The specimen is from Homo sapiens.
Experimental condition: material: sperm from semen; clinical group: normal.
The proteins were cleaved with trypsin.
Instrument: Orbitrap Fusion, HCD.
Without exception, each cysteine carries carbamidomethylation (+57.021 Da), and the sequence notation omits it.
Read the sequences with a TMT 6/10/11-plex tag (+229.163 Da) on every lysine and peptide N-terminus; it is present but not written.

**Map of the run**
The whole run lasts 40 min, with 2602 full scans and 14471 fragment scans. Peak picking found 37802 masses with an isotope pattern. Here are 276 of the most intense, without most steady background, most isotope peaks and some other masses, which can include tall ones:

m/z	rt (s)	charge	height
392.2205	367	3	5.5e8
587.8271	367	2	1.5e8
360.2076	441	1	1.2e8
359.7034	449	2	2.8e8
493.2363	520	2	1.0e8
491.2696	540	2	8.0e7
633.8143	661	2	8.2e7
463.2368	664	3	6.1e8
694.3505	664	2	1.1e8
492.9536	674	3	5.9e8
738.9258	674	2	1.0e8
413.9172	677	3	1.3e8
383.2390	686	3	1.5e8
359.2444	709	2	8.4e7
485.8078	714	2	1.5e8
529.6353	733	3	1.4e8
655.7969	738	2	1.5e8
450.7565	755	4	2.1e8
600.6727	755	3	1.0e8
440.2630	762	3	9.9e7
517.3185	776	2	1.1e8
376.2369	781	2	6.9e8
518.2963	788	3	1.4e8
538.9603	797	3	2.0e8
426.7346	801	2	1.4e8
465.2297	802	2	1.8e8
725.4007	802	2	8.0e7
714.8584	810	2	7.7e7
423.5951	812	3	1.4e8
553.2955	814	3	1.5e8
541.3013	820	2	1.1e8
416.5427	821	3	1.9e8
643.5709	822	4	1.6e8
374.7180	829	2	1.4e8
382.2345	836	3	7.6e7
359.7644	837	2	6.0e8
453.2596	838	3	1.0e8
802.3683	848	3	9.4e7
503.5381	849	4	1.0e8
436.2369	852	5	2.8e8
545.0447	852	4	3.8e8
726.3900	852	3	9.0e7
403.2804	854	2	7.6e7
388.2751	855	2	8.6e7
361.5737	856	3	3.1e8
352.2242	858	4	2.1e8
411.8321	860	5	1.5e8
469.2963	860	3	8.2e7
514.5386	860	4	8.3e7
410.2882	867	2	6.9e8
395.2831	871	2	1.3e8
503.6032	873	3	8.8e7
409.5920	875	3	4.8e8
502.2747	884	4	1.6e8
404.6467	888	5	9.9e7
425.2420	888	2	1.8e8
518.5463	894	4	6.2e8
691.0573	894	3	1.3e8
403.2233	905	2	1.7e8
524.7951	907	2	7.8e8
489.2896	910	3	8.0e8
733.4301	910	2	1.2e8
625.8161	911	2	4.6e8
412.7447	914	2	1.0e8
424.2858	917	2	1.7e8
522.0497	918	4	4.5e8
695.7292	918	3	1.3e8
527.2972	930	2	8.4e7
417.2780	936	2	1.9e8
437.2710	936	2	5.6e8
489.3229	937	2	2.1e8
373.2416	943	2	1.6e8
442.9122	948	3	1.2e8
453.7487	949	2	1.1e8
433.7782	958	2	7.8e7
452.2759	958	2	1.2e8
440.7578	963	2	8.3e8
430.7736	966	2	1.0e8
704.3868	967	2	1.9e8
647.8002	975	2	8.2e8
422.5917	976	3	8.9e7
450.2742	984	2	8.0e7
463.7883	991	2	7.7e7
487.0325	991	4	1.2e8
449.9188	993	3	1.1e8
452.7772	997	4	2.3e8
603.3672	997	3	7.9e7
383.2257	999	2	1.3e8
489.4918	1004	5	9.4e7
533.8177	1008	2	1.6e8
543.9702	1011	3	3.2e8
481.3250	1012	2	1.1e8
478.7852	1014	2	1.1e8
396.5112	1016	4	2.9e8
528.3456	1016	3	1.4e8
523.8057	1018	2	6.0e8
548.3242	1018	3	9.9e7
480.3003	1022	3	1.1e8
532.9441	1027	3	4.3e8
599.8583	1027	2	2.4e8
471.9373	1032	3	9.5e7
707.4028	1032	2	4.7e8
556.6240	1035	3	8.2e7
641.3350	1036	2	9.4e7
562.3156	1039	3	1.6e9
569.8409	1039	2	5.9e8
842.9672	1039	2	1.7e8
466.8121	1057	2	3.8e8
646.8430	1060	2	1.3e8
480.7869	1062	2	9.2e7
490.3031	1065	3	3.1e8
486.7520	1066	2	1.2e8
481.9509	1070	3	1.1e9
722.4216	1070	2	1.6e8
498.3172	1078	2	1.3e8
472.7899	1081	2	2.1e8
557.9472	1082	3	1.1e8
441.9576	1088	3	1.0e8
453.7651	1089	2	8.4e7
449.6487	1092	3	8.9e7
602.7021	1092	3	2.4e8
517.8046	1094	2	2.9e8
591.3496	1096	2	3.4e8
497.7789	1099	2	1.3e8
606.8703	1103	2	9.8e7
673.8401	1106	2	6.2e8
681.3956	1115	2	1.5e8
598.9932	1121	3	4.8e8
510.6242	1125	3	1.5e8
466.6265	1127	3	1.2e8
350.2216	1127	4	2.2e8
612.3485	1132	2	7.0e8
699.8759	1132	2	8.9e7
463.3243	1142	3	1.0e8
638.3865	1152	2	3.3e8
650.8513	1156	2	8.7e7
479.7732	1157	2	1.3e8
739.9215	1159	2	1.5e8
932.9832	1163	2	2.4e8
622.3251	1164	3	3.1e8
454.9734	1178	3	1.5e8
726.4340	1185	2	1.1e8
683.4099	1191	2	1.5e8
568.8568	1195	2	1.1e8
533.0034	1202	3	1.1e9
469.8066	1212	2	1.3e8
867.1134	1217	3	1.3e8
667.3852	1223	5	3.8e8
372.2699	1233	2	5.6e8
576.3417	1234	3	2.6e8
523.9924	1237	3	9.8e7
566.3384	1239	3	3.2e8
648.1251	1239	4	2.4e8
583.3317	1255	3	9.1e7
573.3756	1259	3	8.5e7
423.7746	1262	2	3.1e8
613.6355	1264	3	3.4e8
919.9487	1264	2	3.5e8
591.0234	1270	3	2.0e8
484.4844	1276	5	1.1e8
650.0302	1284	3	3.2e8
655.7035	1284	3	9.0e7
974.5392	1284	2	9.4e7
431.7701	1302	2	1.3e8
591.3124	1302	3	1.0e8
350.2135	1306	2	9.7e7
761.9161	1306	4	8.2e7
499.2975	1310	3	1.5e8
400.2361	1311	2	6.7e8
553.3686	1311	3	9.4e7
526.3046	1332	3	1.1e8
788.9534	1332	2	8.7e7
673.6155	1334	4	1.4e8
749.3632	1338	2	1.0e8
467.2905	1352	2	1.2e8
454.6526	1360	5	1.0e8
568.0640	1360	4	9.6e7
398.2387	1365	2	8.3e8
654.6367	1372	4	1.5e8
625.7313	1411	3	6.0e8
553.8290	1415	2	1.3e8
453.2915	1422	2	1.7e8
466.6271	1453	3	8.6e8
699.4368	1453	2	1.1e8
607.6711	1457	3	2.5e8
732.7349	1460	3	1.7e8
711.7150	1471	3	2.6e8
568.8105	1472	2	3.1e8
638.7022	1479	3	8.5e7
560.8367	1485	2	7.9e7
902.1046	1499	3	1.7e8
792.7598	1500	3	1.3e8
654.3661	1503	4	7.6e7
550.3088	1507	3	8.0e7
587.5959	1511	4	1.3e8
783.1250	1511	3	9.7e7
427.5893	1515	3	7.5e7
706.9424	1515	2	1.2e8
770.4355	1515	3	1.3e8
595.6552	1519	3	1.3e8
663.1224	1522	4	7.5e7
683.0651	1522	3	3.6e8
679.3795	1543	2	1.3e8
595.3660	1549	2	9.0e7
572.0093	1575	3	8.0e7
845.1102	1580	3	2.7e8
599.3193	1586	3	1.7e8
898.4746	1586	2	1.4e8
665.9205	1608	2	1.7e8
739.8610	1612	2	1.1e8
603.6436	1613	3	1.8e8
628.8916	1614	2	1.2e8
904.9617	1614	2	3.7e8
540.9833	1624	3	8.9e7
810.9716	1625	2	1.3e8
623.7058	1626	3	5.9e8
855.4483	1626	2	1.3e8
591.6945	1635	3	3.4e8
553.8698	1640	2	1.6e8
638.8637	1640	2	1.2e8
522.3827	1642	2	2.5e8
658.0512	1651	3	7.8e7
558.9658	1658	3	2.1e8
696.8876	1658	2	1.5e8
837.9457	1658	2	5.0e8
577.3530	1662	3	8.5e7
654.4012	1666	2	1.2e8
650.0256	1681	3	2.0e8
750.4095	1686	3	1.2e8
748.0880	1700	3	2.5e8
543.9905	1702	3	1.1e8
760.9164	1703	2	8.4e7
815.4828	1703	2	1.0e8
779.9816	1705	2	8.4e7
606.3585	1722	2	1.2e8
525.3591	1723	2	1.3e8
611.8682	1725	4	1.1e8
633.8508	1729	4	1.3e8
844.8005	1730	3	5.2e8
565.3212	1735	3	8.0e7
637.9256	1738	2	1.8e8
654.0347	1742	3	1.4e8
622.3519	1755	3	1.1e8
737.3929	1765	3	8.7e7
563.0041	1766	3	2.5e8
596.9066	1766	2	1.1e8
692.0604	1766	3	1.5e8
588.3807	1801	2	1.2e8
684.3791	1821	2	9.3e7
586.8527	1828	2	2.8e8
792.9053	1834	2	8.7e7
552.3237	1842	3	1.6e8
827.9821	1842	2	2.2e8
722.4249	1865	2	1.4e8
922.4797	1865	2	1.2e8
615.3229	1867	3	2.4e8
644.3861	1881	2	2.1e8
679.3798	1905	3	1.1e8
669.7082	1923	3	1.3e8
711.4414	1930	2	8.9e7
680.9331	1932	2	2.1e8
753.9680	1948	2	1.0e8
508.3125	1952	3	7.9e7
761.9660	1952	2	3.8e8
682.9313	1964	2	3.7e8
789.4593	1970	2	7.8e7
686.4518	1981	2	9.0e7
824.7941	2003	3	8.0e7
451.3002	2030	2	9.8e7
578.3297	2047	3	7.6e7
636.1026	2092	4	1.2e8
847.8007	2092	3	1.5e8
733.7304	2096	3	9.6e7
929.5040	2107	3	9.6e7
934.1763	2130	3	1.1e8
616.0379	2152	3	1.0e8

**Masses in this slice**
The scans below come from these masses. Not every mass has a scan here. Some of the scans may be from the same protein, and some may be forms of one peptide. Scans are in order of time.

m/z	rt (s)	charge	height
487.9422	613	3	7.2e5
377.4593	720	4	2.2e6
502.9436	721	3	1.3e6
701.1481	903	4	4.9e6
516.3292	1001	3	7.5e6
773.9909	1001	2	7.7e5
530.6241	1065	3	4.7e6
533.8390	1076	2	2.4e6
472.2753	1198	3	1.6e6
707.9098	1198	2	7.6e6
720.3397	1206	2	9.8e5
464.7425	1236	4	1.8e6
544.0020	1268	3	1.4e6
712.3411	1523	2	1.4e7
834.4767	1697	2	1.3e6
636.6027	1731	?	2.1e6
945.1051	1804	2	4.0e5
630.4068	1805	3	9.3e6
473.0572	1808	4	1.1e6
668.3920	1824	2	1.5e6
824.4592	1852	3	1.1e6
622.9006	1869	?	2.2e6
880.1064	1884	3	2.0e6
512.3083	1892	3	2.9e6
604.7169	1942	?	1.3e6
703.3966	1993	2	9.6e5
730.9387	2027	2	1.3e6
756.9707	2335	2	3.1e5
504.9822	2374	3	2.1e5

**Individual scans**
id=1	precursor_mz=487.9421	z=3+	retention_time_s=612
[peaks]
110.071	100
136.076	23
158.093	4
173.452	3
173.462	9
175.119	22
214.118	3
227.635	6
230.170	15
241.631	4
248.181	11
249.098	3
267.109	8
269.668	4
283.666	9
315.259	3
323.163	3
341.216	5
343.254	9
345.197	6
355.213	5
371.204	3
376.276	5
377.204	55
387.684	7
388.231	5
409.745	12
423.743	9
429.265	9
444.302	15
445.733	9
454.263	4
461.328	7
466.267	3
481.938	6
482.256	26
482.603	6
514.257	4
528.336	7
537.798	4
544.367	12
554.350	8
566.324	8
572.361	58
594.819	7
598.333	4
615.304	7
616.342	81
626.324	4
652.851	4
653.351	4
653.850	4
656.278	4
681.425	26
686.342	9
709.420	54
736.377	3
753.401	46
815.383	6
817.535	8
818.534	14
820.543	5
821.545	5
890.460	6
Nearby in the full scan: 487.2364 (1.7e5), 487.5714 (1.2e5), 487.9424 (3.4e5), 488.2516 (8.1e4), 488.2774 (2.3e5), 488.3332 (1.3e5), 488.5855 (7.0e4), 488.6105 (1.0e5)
Sequence: LTQHHEVNVR - 0.99
Annotation: y1+ (175.119); y3+ (388.231); y5+ (616.342); y6+ (753.401); y6++ (377.204); y7+ (890.460); y7++ (445.733); b1+ (343.254); b2+ (444.302); b3+ (572.361); b4+ (709.420); b4++ (355.213); b5++ (423.743); b7++ (537.798); b8++ (594.819); y1-NH3+ (158.093); y3-NH3+ (371.204); y5-H2O+ (598.333); y6-NH3+ (736.377); b3-H2O+ (554.350); a1+ (315.259); a3+ (544.367); a4+ (681.425); parent-H2O+++ (481.938); VN internal (214.118); HE-H2O internal (249.098); HE internal (267.109); Imm-H (110.071); whole tag (230.170)

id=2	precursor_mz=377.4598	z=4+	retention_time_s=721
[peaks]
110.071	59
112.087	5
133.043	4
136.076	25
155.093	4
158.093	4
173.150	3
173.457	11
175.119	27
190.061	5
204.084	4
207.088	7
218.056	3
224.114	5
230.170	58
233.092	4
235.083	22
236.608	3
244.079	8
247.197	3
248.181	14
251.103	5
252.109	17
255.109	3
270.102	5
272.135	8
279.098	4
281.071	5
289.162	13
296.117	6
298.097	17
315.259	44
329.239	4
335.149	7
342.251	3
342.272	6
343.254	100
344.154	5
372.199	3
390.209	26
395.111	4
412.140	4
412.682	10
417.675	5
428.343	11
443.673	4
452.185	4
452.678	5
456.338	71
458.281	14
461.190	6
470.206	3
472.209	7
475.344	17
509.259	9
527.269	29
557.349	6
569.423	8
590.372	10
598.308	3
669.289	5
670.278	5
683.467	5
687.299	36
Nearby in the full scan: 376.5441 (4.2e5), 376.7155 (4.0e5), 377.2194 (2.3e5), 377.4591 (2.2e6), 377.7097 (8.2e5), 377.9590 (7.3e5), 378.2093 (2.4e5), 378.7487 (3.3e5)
Sequence: ILINHCHTNR - 0.99
Annotation: y1+ (175.119); y2+ (289.162); y3+ (390.209); y4+ (527.269); y5+ (687.299); y5++ (344.154); y6++ (412.682); b1+ (343.254); b2+ (456.338); b3+ (569.423); b4+ (683.467); y1-NH3+ (158.093); y2-NH3+ (272.135); y3-H2O+ (372.199); y4-H2O+ (509.259); y5-H2O+ (669.289); y5-NH3+ (670.278); y5-H2O++ (335.149); y7-NH3++ (461.190); a1+ (315.259); a2+ (428.343); NH-CO internal (224.114); NH internal (252.109); HC-CO internal (270.102); HC internal (298.097); NHC internal (412.140); Imm-H (110.071); Imm-R-NH3 (112.087); Imm-C(cam) (133.043); whole tag (230.170)

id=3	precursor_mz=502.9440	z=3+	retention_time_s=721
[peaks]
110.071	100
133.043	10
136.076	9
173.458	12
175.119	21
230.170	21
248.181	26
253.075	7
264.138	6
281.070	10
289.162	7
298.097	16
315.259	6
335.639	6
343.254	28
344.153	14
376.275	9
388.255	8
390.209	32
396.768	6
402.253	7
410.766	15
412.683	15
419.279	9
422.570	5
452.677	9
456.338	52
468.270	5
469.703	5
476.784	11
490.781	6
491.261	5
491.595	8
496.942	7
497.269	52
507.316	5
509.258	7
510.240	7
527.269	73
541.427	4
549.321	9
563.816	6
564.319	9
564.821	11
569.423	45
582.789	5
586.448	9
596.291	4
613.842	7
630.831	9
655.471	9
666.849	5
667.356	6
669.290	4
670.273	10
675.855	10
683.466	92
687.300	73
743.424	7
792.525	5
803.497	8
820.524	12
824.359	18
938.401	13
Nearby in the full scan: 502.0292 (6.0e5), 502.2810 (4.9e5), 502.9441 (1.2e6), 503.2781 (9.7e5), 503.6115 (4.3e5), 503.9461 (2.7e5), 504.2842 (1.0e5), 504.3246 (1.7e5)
The same neutral mass as scan 2, at another charge and at about the same time. The peaks in common include scan 2's b4+, y1+, y2+, y3+, y4+, y5+, y5++ and y6++.
Sequence: ILINHCHTNR - 0.99
Annotation: y1+ (175.119); y2+ (289.162); y3+ (390.209); y4+ (527.269); y4++ (264.138); y5+ (687.300); y5++ (344.153); y6+ (824.359); y6++ (412.683); y7+ (938.401); y7++ (469.703); y9++ (582.789); b1+ (343.254); b2+ (456.338); b3+ (569.423); b4+ (683.466); b5+ (820.524); b5++ (410.766); b6++ (490.781); b9++ (666.849); y4-H2O+ (509.258); y4-NH3+ (510.240); y5-H2O+ (669.290); y5-NH3+ (670.273); y5-NH3++ (335.639); b5-NH3+ (803.497); b5-NH3++ (402.253); a1+ (315.259); a3+ (541.427); a4+ (655.471); a5+ (792.525); parent-H2O+++ (496.942); parent-NH3+++ (497.269); HC internal (298.097); Imm-H (110.071); Imm-C(cam) (133.043); whole tag (230.170); b9++ isotope (667.356)

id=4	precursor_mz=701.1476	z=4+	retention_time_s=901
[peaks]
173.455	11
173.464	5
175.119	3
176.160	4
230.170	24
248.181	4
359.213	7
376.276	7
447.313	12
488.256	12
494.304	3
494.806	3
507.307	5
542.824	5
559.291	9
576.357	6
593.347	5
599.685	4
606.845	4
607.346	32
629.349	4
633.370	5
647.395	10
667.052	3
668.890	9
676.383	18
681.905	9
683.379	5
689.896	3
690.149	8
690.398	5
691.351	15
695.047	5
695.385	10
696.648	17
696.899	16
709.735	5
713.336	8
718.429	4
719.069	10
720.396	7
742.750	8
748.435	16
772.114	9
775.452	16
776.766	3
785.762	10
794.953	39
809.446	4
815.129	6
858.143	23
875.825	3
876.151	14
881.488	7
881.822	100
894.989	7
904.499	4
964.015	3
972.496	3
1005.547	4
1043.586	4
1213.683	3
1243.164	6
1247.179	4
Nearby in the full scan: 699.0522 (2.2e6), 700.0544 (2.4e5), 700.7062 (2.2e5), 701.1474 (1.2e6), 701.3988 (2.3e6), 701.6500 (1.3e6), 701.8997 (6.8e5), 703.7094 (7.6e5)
Sequence: EEAPKAEPEKTEGAAEAK - 0.99
Annotation: y1+ (376.276); y2+ (447.313); y3+ (576.357); y4+ (647.395); y5+ (718.429); y6+ (775.452); y7+ (904.499); y8+ (1005.547); y9++ (681.905); y11++ (794.953); y13++ (894.989); y15+++ (748.435); y16+++ (772.114); y17+++ (815.129); b1+ (359.213); b2+ (488.256); b3+ (559.291); b5++ (507.307); b6++ (542.824); b7+ (1213.683); b7++ (607.346); b9++ (720.396); b10+++ (599.685); b11+++ (633.370); b12+++ (676.383); b13+++ (695.385); b14+++ (719.069); b15+++ (742.750); b16+++ (785.762); b17+++ (809.446); parent-H2O++++ (696.648); parent-NH3++++ (696.899); whole tag (230.170)

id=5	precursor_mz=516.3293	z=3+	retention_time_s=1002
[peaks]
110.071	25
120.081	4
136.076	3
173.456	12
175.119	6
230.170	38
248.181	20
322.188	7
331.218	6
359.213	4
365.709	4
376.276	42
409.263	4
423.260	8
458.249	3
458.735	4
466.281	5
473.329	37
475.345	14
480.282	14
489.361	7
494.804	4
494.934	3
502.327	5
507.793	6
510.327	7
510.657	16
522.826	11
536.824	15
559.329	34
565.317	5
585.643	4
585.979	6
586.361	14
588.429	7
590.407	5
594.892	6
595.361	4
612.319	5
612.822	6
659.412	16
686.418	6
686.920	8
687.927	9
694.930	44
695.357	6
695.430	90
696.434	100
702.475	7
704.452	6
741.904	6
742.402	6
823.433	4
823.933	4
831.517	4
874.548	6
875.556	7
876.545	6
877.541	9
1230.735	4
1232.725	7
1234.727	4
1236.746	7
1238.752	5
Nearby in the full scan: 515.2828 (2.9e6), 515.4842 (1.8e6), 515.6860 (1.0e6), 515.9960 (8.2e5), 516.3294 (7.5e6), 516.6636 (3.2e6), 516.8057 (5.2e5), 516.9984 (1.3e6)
Sequence: EKENLVK - 0.99
Annotation: y1+ (376.276); y2+ (475.345); y3+ (588.429); y4+ (702.475); y5+ (831.517); y6++ (594.892); b1+ (359.213); b3++ (423.260); b4++ (480.282); b5++ (536.824); b6++ (586.361); a1+ (331.218); parent-H2O+++ (510.327); parent-NH3+++ (510.657); whole tag (230.170)

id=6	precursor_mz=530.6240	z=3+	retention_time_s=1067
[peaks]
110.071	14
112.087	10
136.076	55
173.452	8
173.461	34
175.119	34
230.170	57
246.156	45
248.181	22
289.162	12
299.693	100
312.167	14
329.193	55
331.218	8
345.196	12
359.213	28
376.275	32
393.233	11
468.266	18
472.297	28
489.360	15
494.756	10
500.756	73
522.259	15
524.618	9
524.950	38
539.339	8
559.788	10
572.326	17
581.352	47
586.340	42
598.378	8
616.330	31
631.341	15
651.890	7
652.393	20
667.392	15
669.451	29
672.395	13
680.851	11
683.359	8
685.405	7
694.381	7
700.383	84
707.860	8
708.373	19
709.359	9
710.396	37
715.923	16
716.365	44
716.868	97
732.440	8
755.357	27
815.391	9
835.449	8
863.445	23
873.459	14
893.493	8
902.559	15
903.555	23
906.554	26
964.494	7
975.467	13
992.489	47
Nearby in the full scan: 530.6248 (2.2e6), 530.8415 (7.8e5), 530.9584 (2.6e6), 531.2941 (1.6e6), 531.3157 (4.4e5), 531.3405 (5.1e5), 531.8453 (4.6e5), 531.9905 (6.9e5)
Sequence: ELNNYEIRPGR - 0.99
Annotation: y1+ (175.119); y3+ (329.193); y5+ (598.378); y5++ (299.693); y9++ (559.788); y10++ (616.330); b1+ (359.213); b2+ (472.297); b3+ (586.340); b4+ (700.383); b5+ (863.445); b6+ (992.489); b8++ (631.341); b10++ (708.373); y3-NH3+ (312.167); y4-NH3+ (468.266); y5-NH3+ (581.352); y6-NH3+ (710.396); y7-NH3+ (873.459); b4-NH3+ (683.359); b6-NH3+ (975.467); a1+ (331.218); a5+ (835.449); a6+ (964.494); parent-H2O+++ (524.618); parent-NH3+++ (524.950); Imm-R-NH3 (112.087); Imm-Y (136.076); whole tag (230.170)

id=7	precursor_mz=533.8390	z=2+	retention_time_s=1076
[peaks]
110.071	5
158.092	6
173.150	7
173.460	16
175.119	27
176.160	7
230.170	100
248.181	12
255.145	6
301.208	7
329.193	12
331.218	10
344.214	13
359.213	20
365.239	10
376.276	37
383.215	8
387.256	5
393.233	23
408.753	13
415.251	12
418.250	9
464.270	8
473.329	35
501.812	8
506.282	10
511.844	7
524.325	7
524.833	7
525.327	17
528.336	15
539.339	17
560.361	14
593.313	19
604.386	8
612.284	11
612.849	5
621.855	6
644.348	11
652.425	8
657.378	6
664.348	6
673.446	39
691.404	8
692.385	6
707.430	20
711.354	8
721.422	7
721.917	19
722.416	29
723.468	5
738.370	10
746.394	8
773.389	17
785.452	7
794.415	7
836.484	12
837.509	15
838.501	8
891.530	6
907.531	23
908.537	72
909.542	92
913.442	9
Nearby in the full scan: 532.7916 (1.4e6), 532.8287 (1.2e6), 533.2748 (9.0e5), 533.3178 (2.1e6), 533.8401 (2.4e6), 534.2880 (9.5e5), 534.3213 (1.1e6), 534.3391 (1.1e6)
Sequence: unassigned
Seems to contain ions of: TSPEELVNDHAR (3+), giving y1+ (175.119); y3+ (383.215); b2+ (418.250); y5+ (612.284); b4+ (644.348); y6+ (711.354); b5+ (773.389)

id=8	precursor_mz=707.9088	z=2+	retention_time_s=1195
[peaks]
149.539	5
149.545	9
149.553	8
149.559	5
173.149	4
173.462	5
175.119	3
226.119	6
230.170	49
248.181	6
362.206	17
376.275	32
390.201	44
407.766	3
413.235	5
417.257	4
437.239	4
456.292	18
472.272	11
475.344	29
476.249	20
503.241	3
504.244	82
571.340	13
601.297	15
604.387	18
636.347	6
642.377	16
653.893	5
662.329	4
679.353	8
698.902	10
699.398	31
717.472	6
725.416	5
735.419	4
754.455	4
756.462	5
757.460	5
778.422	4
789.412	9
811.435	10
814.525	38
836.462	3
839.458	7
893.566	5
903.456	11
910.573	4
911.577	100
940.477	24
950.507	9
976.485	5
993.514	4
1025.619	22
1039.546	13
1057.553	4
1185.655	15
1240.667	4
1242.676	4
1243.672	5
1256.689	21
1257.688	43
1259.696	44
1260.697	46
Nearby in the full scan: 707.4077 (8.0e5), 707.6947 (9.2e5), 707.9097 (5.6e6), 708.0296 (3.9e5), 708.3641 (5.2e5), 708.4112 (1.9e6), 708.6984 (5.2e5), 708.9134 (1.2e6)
Sequence: CNPPLEVK - 0.99
Annotation: y1+ (376.275); y2+ (475.344); y3+ (604.387); y4+ (717.472); y5+ (814.525); y5++ (407.766); y6+ (911.577); y6++ (456.292); y7+ (1025.619); b1+ (390.201); b2+ (504.244); b3+ (601.297); b5+ (811.435); b6+ (940.477); b7+ (1039.546); y6-H2O+ (893.566); a1+ (362.206); a2+ (476.249); parent-H2O++ (698.902); parent-NH3++ (699.398); PPLE internal (437.239); whole tag (230.170)

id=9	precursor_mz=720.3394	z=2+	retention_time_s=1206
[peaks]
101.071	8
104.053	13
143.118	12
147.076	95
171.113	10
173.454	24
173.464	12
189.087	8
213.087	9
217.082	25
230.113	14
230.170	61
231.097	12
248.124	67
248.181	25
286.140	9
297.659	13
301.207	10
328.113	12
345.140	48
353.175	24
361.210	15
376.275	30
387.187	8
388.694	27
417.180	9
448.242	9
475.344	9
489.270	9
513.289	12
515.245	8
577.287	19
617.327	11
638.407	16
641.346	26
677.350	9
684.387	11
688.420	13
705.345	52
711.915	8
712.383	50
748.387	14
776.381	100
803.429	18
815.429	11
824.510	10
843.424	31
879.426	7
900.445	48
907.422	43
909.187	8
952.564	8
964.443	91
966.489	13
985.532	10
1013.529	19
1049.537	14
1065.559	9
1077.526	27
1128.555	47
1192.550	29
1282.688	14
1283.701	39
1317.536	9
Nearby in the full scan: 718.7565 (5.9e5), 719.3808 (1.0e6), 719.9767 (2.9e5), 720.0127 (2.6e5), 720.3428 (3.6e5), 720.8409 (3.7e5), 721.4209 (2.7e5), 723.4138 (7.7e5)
Sequence: AM(ox)EQAMGLDTQ - 0.99
Annotation: y1+ (147.076); y2+ (248.124); b1+ (301.207); b2+ (448.242); b3+ (577.287); b4+ (705.345); b5+ (776.381); b6+ (907.422); b7+ (964.443); b8+ (1077.526); b9+ (1192.550); y2-H2O+ (230.113); y2-NH3+ (231.097); y3-H2O+ (345.140); y5-H2O+ (515.245); b3-CH4SO+ (513.289); b4-CH4SO+ (641.346); b5-CH4SO+ (712.383); b6-CH4SO+ (843.424); b7-CH4SO+ (900.445); b8-CH4SO+ (1013.529); b9-CH4SO+ (1128.555); a4+ (677.350); a5+ (748.387); a6+ (879.426); a8+ (1049.537); GL-CO internal (143.118); GL internal (171.113); DT-CO internal (189.087); DT internal (217.082); GLD internal (286.140); GLDT internal (387.187); MGLD internal (417.180); Imm-Q (101.071); Imm-M (104.053); whole tag (230.170)

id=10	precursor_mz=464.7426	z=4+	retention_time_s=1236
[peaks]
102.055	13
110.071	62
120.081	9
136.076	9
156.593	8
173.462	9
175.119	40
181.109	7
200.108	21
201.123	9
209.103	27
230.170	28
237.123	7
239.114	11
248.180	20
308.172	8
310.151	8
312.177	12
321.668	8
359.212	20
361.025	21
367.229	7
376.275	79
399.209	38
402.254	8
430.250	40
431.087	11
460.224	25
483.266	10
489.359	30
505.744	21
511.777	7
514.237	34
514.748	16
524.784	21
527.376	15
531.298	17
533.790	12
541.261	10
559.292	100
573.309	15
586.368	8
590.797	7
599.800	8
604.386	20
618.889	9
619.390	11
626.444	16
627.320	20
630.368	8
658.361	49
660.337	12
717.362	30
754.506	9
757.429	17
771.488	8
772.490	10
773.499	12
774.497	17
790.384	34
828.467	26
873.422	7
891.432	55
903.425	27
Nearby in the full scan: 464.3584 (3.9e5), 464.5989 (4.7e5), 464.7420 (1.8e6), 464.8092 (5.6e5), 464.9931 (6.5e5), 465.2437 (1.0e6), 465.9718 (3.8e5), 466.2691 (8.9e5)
Sequence: EAEVVAHTYLDSHR - 0.99
Annotation: y1+ (175.119); y2+ (312.177); y2++ (156.593); y3+ (399.209); y3++ (200.108); y4+ (514.237); y5+ (627.320); y6+ (790.384); y7+ (891.432); y8++ (514.748); y10++ (599.800); b1+ (359.212); b2+ (430.250); b3+ (559.292); b4+ (658.361); b5+ (757.429); b6+ (828.467); b7++ (483.266); b8++ (533.790); y7-H2O+ (873.422); y8-H2O++ (505.744); y9-H2O++ (541.261); y10-H2O++ (590.797); b8-H2O++ (524.784); a2+ (402.254); a3+ (531.298); a4+ (630.368); AH-CO internal (181.109); AH internal (209.103); HT internal (239.114); VAH internal (308.172); AHT internal (310.151); Imm-E (102.055); Imm-H (110.071); Imm-Y (136.076); whole tag (230.170)
Probable co-eluting peptide: DDLSGADIK (3+), giving y1+ (376.275); b2+ (460.224); y2+ (489.359); b3+ (573.309); y3+ (604.386); b4+ (660.337); b5+ (717.362); b7+ (903.425)

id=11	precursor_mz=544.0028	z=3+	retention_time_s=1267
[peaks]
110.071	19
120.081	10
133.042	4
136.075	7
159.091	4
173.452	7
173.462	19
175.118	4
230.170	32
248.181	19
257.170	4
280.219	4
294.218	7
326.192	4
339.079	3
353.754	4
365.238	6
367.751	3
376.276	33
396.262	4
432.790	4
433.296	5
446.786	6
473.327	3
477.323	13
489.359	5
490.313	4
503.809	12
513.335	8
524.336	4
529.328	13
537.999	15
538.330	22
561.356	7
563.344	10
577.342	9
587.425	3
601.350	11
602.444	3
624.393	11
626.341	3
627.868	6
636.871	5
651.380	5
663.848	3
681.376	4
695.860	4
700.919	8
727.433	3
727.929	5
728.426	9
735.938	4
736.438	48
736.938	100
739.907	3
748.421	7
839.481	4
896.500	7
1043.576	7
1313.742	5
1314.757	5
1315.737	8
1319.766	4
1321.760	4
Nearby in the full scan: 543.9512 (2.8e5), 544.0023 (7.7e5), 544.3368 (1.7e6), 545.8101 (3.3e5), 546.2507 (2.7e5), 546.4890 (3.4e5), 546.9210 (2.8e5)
Sequence: KFGTNFTK - 0.99
Annotation: y1+ (376.276); y2+ (477.323); y3+ (624.393); y5+ (839.481); y6+ (896.500); y7+ (1043.576); b1+ (587.425); b1++ (294.218); b2++ (367.751); b3++ (396.262); b4++ (446.786); b5++ (503.809); b6++ (577.342); b7++ (627.868); parent-H2O+++ (537.999); parent-NH3+++ (538.330); Imm-F (120.081); whole tag (230.170)

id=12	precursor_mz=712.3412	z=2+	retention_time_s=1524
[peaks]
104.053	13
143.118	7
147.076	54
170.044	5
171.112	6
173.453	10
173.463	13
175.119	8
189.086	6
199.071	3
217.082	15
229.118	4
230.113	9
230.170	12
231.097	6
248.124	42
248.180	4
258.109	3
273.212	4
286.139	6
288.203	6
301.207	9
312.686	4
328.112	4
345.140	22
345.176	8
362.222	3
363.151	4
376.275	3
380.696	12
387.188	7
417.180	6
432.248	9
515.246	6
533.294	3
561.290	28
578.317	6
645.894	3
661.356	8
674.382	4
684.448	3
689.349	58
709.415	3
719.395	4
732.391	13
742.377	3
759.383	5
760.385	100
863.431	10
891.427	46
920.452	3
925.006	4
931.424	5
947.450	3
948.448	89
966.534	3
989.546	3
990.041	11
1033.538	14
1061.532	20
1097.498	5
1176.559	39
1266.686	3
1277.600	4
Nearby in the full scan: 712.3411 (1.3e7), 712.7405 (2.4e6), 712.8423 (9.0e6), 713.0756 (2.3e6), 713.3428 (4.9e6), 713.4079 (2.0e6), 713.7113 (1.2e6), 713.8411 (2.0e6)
Relative to scan 9, this peptide measures about 16.00 Da lighter. Recurring here: scan 9's b1+, y1+ and y2+. Shifted by that mass: that scan's b2+ to 432.248, b3+ to 561.290, b4+ to 689.349, b5+ to 760.385, b6+ to 891.427.
Sequence: AMEQAMGLDTQ - 0.99
Annotation: y1+ (147.076); y2+ (248.124); y3+ (363.151); b1+ (301.207); b2+ (432.248); b3+ (561.290); b4+ (689.349); b5+ (760.385); b6+ (891.427); b7+ (948.448); b8+ (1061.532); b9+ (1176.559); b10+ (1277.600); y2-H2O+ (230.113); y2-NH3+ (231.097); y3-H2O+ (345.140); y5-H2O+ (515.246); b5-H2O+ (742.377); b7-NH3+ (931.424); a1+ (273.212); a3+ (533.294); a4+ (661.356); a5+ (732.391); a6+ (863.431); a7+ (920.452); a8+ (1033.538); GL-CO internal (143.118); GL internal (171.112); DT-CO internal (189.086); DT-H2O internal (199.071); DT internal (217.082); LD internal (229.118); EQ internal (258.109); GLD internal (286.139); GLDT internal (387.188); MGLD internal (417.180); Imm-M (104.053); whole tag (230.170)

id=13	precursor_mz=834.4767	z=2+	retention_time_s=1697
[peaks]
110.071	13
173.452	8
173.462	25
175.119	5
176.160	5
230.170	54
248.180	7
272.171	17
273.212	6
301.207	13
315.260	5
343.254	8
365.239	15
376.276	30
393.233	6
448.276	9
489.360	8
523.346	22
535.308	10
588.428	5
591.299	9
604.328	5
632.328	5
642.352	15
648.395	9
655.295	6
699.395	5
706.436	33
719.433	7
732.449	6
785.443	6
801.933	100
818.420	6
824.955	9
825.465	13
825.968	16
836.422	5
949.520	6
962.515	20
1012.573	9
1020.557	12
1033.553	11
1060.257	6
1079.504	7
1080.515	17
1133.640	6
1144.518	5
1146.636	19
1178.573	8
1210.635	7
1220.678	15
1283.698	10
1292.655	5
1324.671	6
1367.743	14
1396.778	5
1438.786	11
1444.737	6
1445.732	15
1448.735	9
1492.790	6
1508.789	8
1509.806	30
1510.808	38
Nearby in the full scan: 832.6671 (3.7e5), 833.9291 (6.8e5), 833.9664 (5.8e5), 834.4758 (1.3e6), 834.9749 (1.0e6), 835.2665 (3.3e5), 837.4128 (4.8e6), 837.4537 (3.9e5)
Sequence: AFSIAQDALHIPR - 0.99
Annotation: y1+ (175.119); y2+ (272.171); y6+ (706.436); y8+ (949.520); y9+ (1020.557); y10+ (1133.640); y11+ (1220.678); y12+ (1367.743); b1+ (301.207); b2+ (448.276); b3+ (535.308); b4+ (648.395); b5+ (719.433); b7+ (962.515); b8+ (1033.553); b9+ (1146.636); b10+ (1283.698); b10++ (642.352); b11+ (1396.778); a1+ (273.212); parent-H2O++ (825.465); parent-NH3++ (825.968); Imm-H (110.071); whole tag (230.170)

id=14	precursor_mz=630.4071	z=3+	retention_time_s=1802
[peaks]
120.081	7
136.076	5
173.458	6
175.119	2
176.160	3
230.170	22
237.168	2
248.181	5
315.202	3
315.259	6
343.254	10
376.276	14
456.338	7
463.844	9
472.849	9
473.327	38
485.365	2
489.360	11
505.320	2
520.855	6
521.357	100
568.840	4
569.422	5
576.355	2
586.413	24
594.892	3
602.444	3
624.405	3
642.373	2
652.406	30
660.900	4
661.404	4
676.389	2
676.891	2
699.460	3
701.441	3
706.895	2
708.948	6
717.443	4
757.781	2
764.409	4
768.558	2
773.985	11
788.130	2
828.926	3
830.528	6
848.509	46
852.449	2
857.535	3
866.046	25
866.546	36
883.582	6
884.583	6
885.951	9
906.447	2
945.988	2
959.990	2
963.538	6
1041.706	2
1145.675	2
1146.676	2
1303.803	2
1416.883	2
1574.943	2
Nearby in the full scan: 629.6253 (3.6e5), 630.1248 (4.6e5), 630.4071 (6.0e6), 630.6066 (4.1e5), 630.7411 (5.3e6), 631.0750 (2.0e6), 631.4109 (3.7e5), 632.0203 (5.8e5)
Sequence: IIIKN(deam)FDIPK - 0.99
Annotation: y1+ (376.276); y2+ (473.327); y2++ (237.168); y3+ (586.413); y4+ (701.441); y5+ (848.509); y6+ (963.538); y7++ (660.900); y8++ (717.443); y9++ (773.985); b1+ (343.254); b2+ (456.338); b3+ (569.422); b4++ (463.844); b5+ (1041.706); b5++ (521.357); b6++ (594.892); b7+ (1303.803); b7++ (652.406); b8+ (1416.883); b8++ (708.948); a1+ (315.259); parent-H2O+++ (624.405); IIKN(deam) internal (699.460); Imm-F (120.081); whole tag (230.170); y7++ isotope (661.404)

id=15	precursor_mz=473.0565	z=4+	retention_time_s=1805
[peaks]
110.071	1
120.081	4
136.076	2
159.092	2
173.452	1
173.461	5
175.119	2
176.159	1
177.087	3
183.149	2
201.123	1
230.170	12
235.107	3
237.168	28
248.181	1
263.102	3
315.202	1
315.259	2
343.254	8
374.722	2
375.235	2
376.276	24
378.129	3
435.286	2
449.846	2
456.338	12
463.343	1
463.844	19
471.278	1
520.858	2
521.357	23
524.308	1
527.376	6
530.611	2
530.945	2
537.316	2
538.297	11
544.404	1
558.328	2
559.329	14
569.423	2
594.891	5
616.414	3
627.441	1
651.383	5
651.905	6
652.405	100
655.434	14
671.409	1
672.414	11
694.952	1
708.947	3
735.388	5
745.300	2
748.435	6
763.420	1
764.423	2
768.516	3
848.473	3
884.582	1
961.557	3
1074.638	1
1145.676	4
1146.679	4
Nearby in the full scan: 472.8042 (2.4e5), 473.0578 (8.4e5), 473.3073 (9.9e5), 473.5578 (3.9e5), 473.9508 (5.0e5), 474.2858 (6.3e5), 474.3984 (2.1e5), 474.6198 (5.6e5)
Same neutral mass as scan 14, in a different charge state and at about the same time. Recurring here: scan 14's b3+, b4++, b5++, b6++, b7++, b8++, y1+ and y2++.
Sequence: IIIKN(deam)FDIPK - 0.98
Annotation: y1+ (376.276); y2++ (237.168); b1+ (343.254); b2+ (456.338); b3+ (569.423); b4++ (463.844); b5++ (521.357); b6++ (594.891); b7++ (652.405); b8++ (708.947); a1+ (315.259); N(deam)F-CO internal (235.107); N(deam)F internal (263.102); N(deam)FD internal (378.129); KN(deam)FD internal (735.388); Imm-F (120.081); whole tag (230.170)

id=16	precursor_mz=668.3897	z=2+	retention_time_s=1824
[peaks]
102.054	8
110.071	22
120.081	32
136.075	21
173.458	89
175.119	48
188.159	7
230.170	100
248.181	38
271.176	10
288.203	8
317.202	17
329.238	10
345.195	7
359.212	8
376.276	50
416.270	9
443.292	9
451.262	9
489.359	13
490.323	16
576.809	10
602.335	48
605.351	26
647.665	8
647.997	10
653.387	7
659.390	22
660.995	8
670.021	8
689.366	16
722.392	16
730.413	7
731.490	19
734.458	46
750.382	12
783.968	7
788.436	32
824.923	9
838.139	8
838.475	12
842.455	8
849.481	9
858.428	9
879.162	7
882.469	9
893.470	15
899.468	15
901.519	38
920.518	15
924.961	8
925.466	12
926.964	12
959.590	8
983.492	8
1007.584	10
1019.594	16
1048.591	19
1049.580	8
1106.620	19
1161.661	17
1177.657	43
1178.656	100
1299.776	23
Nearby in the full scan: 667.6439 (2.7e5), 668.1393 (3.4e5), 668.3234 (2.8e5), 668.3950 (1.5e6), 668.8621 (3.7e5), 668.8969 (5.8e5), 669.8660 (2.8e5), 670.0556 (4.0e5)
Sequence: SVADSVLFLR - 0.90
Annotation: y1+ (175.119); y2+ (288.203); y6+ (734.458); y7+ (849.481); y8+ (920.518); y9+ (1019.594); b1+ (317.202); b2+ (416.270); b4+ (602.335); b5+ (689.366); b6+ (788.436); b7+ (901.519); b8+ (1048.591); b9+ (1161.661); y2-NH3+ (271.176); parent-H2O++ (659.390); Imm-F (120.081); whole tag (230.170)

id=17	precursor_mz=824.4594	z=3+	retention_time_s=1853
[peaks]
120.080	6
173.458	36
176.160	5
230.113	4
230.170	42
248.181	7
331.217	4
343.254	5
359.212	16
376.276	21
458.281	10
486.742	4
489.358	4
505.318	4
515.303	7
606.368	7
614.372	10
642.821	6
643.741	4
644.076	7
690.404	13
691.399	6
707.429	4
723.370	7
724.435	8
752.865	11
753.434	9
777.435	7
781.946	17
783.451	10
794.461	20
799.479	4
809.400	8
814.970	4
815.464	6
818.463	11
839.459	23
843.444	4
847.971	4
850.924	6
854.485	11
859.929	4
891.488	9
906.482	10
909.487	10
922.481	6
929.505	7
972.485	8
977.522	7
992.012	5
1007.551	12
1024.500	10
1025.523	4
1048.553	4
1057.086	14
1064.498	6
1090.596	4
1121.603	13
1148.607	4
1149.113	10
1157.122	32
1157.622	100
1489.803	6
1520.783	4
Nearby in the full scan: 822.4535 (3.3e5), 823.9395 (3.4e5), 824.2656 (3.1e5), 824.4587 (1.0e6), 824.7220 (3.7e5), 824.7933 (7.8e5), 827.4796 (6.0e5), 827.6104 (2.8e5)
Sequence: EVGVYEALKDDSW(diox)LK - 0.90
Annotation: y1+ (376.276); y2+ (489.358); y3+ (707.429); y4+ (794.461); y5+ (909.487); y7++ (691.399); y9++ (783.451); y10++ (847.971); y11++ (929.505); y13++ (1007.551); y14++ (1057.086); b1+ (359.212); b2+ (458.281); b3+ (515.303); b4+ (614.372); b5+ (777.435); b6+ (906.482); b7+ (977.522); b8+ (1090.596); b9++ (724.435); b10++ (781.946); b11++ (839.459); b13++ (992.012); b14++ (1048.553); y3-NH3+ (690.404); y5-H2O+ (891.488); a1+ (331.217); parent-H2O+++ (818.463); whole tag (230.170)

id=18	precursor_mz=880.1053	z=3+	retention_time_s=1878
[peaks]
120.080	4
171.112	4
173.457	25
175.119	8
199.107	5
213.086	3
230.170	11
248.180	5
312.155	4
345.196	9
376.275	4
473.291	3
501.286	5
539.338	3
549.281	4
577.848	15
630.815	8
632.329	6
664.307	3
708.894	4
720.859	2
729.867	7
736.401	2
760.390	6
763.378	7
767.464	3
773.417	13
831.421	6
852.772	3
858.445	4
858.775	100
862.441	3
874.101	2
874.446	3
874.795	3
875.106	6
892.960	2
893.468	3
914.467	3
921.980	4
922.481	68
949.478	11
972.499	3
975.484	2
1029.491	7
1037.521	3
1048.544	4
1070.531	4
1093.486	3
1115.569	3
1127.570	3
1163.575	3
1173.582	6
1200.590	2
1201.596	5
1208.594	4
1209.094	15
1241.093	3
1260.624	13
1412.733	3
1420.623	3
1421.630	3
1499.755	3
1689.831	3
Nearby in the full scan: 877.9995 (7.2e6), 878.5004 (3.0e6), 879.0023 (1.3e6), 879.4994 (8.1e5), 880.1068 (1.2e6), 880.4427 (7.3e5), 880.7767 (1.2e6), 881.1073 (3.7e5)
Sequence: DGVMQAM(ox)DEFDKSQFLFR - 0.99
Annotation: y1+ (175.119); y7++ (577.848); y9++ (708.894); y10++ (773.417); b1+ (345.196); b3+ (501.286); b4+ (632.329); b5+ (760.390); b6+ (831.421); b8+ (1093.486); b8-CH4SO+ (1029.491); b11-CH4SO+ (1420.623); a3+ (473.291); parent-CH4SO+++ (858.775); parent-H2O+++ (874.101); Imm-F (120.080); whole tag (230.170); b11-CH4SO+ isotope (1421.630)

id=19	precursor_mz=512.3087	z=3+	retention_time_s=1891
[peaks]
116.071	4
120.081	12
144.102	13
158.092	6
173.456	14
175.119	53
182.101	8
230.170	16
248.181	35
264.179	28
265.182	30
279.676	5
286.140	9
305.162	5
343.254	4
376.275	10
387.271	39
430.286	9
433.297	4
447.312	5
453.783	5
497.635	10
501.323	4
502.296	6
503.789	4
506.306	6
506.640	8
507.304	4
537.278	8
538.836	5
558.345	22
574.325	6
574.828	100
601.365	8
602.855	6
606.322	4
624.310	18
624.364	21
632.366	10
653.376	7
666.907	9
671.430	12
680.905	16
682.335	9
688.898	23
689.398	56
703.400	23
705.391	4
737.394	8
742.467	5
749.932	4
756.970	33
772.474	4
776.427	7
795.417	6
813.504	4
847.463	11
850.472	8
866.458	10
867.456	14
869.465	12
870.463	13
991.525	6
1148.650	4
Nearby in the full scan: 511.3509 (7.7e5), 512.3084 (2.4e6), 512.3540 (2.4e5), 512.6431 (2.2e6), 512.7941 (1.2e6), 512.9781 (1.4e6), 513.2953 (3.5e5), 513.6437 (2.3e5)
Sequence: no reliable match

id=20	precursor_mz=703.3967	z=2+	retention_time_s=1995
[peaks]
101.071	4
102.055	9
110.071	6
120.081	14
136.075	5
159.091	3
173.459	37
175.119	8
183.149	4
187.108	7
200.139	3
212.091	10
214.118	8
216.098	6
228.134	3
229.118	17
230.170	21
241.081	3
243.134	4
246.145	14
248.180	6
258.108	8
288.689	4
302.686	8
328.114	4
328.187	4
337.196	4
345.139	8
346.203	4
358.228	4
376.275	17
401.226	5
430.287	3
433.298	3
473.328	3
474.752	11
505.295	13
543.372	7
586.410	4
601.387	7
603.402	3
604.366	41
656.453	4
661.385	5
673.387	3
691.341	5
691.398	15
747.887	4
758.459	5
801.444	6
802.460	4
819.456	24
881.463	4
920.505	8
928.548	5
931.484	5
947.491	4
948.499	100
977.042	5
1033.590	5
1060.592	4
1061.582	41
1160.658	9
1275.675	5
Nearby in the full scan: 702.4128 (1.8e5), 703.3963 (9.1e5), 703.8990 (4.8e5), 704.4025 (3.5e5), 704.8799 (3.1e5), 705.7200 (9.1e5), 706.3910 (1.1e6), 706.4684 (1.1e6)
Sequence: QFVSQELVNL - 0.99
Annotation: y2+ (246.145); b1+ (358.228); b2+ (505.295); b3+ (604.366); b4+ (691.398); b5+ (819.456); b6+ (948.499); b7+ (1061.582); b8+ (1160.658); y2-H2O+ (228.134); y2-NH3+ (229.118); y3-NH3+ (328.187); b4-H2O+ (673.387); b5-H2O+ (801.444); a6+ (920.505); a7+ (1033.590); VS internal (187.108); VN internal (214.118); SQ internal (216.098); EL internal (243.134); QE internal (258.108); SQE internal (345.139); Imm-Q (101.071); Imm-E (102.055); Imm-F (120.081); whole tag (230.170)

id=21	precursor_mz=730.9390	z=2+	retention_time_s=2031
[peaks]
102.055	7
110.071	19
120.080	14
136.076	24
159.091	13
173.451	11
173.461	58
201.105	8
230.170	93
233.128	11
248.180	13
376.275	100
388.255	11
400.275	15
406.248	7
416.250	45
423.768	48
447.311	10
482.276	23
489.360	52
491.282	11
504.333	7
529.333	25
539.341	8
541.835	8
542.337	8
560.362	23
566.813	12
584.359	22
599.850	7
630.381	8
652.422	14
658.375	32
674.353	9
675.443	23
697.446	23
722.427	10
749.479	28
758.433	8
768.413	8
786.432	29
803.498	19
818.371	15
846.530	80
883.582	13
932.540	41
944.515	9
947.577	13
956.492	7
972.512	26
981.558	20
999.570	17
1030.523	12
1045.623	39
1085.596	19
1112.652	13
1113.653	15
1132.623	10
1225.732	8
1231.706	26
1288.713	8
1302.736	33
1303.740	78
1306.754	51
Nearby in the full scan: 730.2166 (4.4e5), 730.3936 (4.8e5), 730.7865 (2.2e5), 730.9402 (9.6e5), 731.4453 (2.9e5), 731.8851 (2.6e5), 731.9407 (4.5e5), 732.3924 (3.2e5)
Sequence: WIEQWIK - 0.99
Annotation: y1+ (376.275); y2+ (489.360); y3+ (675.443); y4+ (803.498); y5+ (932.540); y6+ (1045.623); b1+ (416.250); b2+ (529.333); b3+ (658.375); b4+ (786.432); b5+ (972.512); b6+ (1085.596); a1+ (388.255); a3+ (630.381); a5+ (944.515); parent-NH3++ (722.427); Imm-E (102.055); Imm-W (159.091); whole tag (230.170)

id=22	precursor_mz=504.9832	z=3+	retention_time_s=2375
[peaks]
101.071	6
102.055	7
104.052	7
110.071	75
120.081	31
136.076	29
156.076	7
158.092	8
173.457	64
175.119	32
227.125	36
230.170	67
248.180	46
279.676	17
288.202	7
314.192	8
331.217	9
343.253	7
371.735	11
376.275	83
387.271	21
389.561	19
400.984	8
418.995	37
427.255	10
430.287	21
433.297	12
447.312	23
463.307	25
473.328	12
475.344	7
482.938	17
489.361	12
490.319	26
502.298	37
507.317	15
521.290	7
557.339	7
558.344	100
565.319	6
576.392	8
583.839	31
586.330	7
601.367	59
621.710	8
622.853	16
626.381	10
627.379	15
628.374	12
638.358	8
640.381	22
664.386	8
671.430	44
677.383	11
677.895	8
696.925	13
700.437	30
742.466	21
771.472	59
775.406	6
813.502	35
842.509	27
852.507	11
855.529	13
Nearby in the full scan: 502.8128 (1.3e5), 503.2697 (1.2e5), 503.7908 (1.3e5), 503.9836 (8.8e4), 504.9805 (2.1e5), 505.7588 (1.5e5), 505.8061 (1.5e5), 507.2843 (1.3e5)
Sequence: TVQIAAVVDVIR - 0.99
Annotation: y1+ (175.119); y2+ (288.202); y3+ (387.271); y4+ (502.298); y5+ (601.367); y6+ (700.437); y7+ (771.472); y8+ (842.509); b1+ (331.217); b2+ (430.287); b3+ (558.344); b4+ (671.430); b5+ (742.466); b6+ (813.502); y1-NH3+ (158.092); VDVI internal (427.255); Imm-Q (101.071); whole tag (230.170)

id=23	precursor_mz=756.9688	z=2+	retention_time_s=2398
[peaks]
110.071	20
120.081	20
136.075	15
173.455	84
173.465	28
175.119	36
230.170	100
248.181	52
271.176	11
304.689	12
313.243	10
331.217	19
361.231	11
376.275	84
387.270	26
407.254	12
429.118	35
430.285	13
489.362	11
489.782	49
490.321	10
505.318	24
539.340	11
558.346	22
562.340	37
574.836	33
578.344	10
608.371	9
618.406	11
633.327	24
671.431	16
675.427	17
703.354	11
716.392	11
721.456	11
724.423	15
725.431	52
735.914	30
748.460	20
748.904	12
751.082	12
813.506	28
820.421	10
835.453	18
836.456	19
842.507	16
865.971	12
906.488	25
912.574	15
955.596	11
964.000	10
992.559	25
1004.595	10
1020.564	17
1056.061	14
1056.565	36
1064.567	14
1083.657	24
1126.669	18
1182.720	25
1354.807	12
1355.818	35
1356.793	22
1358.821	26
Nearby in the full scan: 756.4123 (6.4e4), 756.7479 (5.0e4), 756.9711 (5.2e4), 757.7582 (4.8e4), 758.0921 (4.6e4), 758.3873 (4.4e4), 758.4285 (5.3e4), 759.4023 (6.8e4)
Same neutral mass as scan 22, in a different charge state and at about the same time. The peaks in common include that scan's b1+, b2+, b3+, b4+, b6+, y1+, y3+ and y8+.
Sequence: TVQIAAVVDVIR - 0.99
Annotation: y1+ (175.119); y3+ (387.270); y8+ (842.507); y9+ (955.596); y10+ (1083.657); y11+ (1182.720); b1+ (331.217); b2+ (430.285); b3+ (558.346); b4+ (671.431); b6+ (813.506); b7+ (912.574); b9+ (1126.669); y2-NH3+ (271.176); parent-NH3++ (748.460); whole tag (230.170)

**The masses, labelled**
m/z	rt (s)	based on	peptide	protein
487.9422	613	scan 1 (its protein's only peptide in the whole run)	LTQHHEVNVR	H1-6 (rests on one peptide)
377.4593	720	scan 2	ILINHCHTNR	CFAP161
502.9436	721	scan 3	ILINHCHTNR	CFAP161
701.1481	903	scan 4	EEAPKAEPEKTEGAAEAK	BASP1
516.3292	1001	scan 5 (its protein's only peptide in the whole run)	EKENLVK	CCDC39 (rests on one peptide)
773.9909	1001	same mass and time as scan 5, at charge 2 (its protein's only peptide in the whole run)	EKENLVK	CCDC39 (rests on one peptide)
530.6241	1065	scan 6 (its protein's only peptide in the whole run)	ELNNYEIRPGR	RBM47 (rests on one peptide)
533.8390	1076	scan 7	unknown	-
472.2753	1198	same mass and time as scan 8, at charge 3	CNPPLEVK	CLMN
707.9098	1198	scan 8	CNPPLEVK	CLMN
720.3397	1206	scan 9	AM(ox)EQAMGLDTQ	CFAP161
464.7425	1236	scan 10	EAEVVAHTYLDSHR	CFAP161
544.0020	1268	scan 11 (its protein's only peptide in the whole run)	KFGTNFTK	TXNDC9 (rests on one peptide)
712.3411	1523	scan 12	AMEQAMGLDTQ	CFAP161
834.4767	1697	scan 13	AFSIAQDALHIPR	CLMN
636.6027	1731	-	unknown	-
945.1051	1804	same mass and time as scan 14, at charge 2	IIIKN(deam)FDIPK	PIP
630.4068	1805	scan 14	IIIKN(deam)FDIPK	PIP
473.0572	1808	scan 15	IIIKN(deam)FDIPK	PIP
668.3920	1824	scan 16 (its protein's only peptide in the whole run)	SVADSVLFLR	TBXAS1 (rests on one peptide)
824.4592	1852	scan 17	EVGVYEALKDDSW(diox)LK	MDH1
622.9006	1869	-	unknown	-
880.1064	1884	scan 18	DGVMQAM(ox)DEFDKSQFLFR	CIMIP2A
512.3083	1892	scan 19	unknown	-
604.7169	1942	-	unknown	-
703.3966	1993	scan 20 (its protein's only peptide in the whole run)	QFVSQELVNL	ABHD17B (rests on one peptide)
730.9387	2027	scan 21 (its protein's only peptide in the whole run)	WIEQWIK	AK6 (rests on one peptide)
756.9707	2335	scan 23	TVQIAAVVDVIR	PIP
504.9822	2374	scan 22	TVQIAAVVDVIR	PIP

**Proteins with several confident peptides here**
- Scans 2, 3, 9, 10 and 12: 3 peptides of Cilia- and flagella-associated protein 161 (CFAP161, Q6P656). These scans cover residues 217-226, 243-256 and 291-301 of its 301 residues.
- Scans 8 and 13: 2 peptides of Calmin (CLMN, Q96JQ2). These scans cover residues 49-56 and 250-262 of its 1002 residues.
- Scans 14, 15, 22 and 23: 2 peptides of Prolactin-inducible protein (PIP, P12273). These scans cover residues 35-44 and 107-118 of its 146 residues.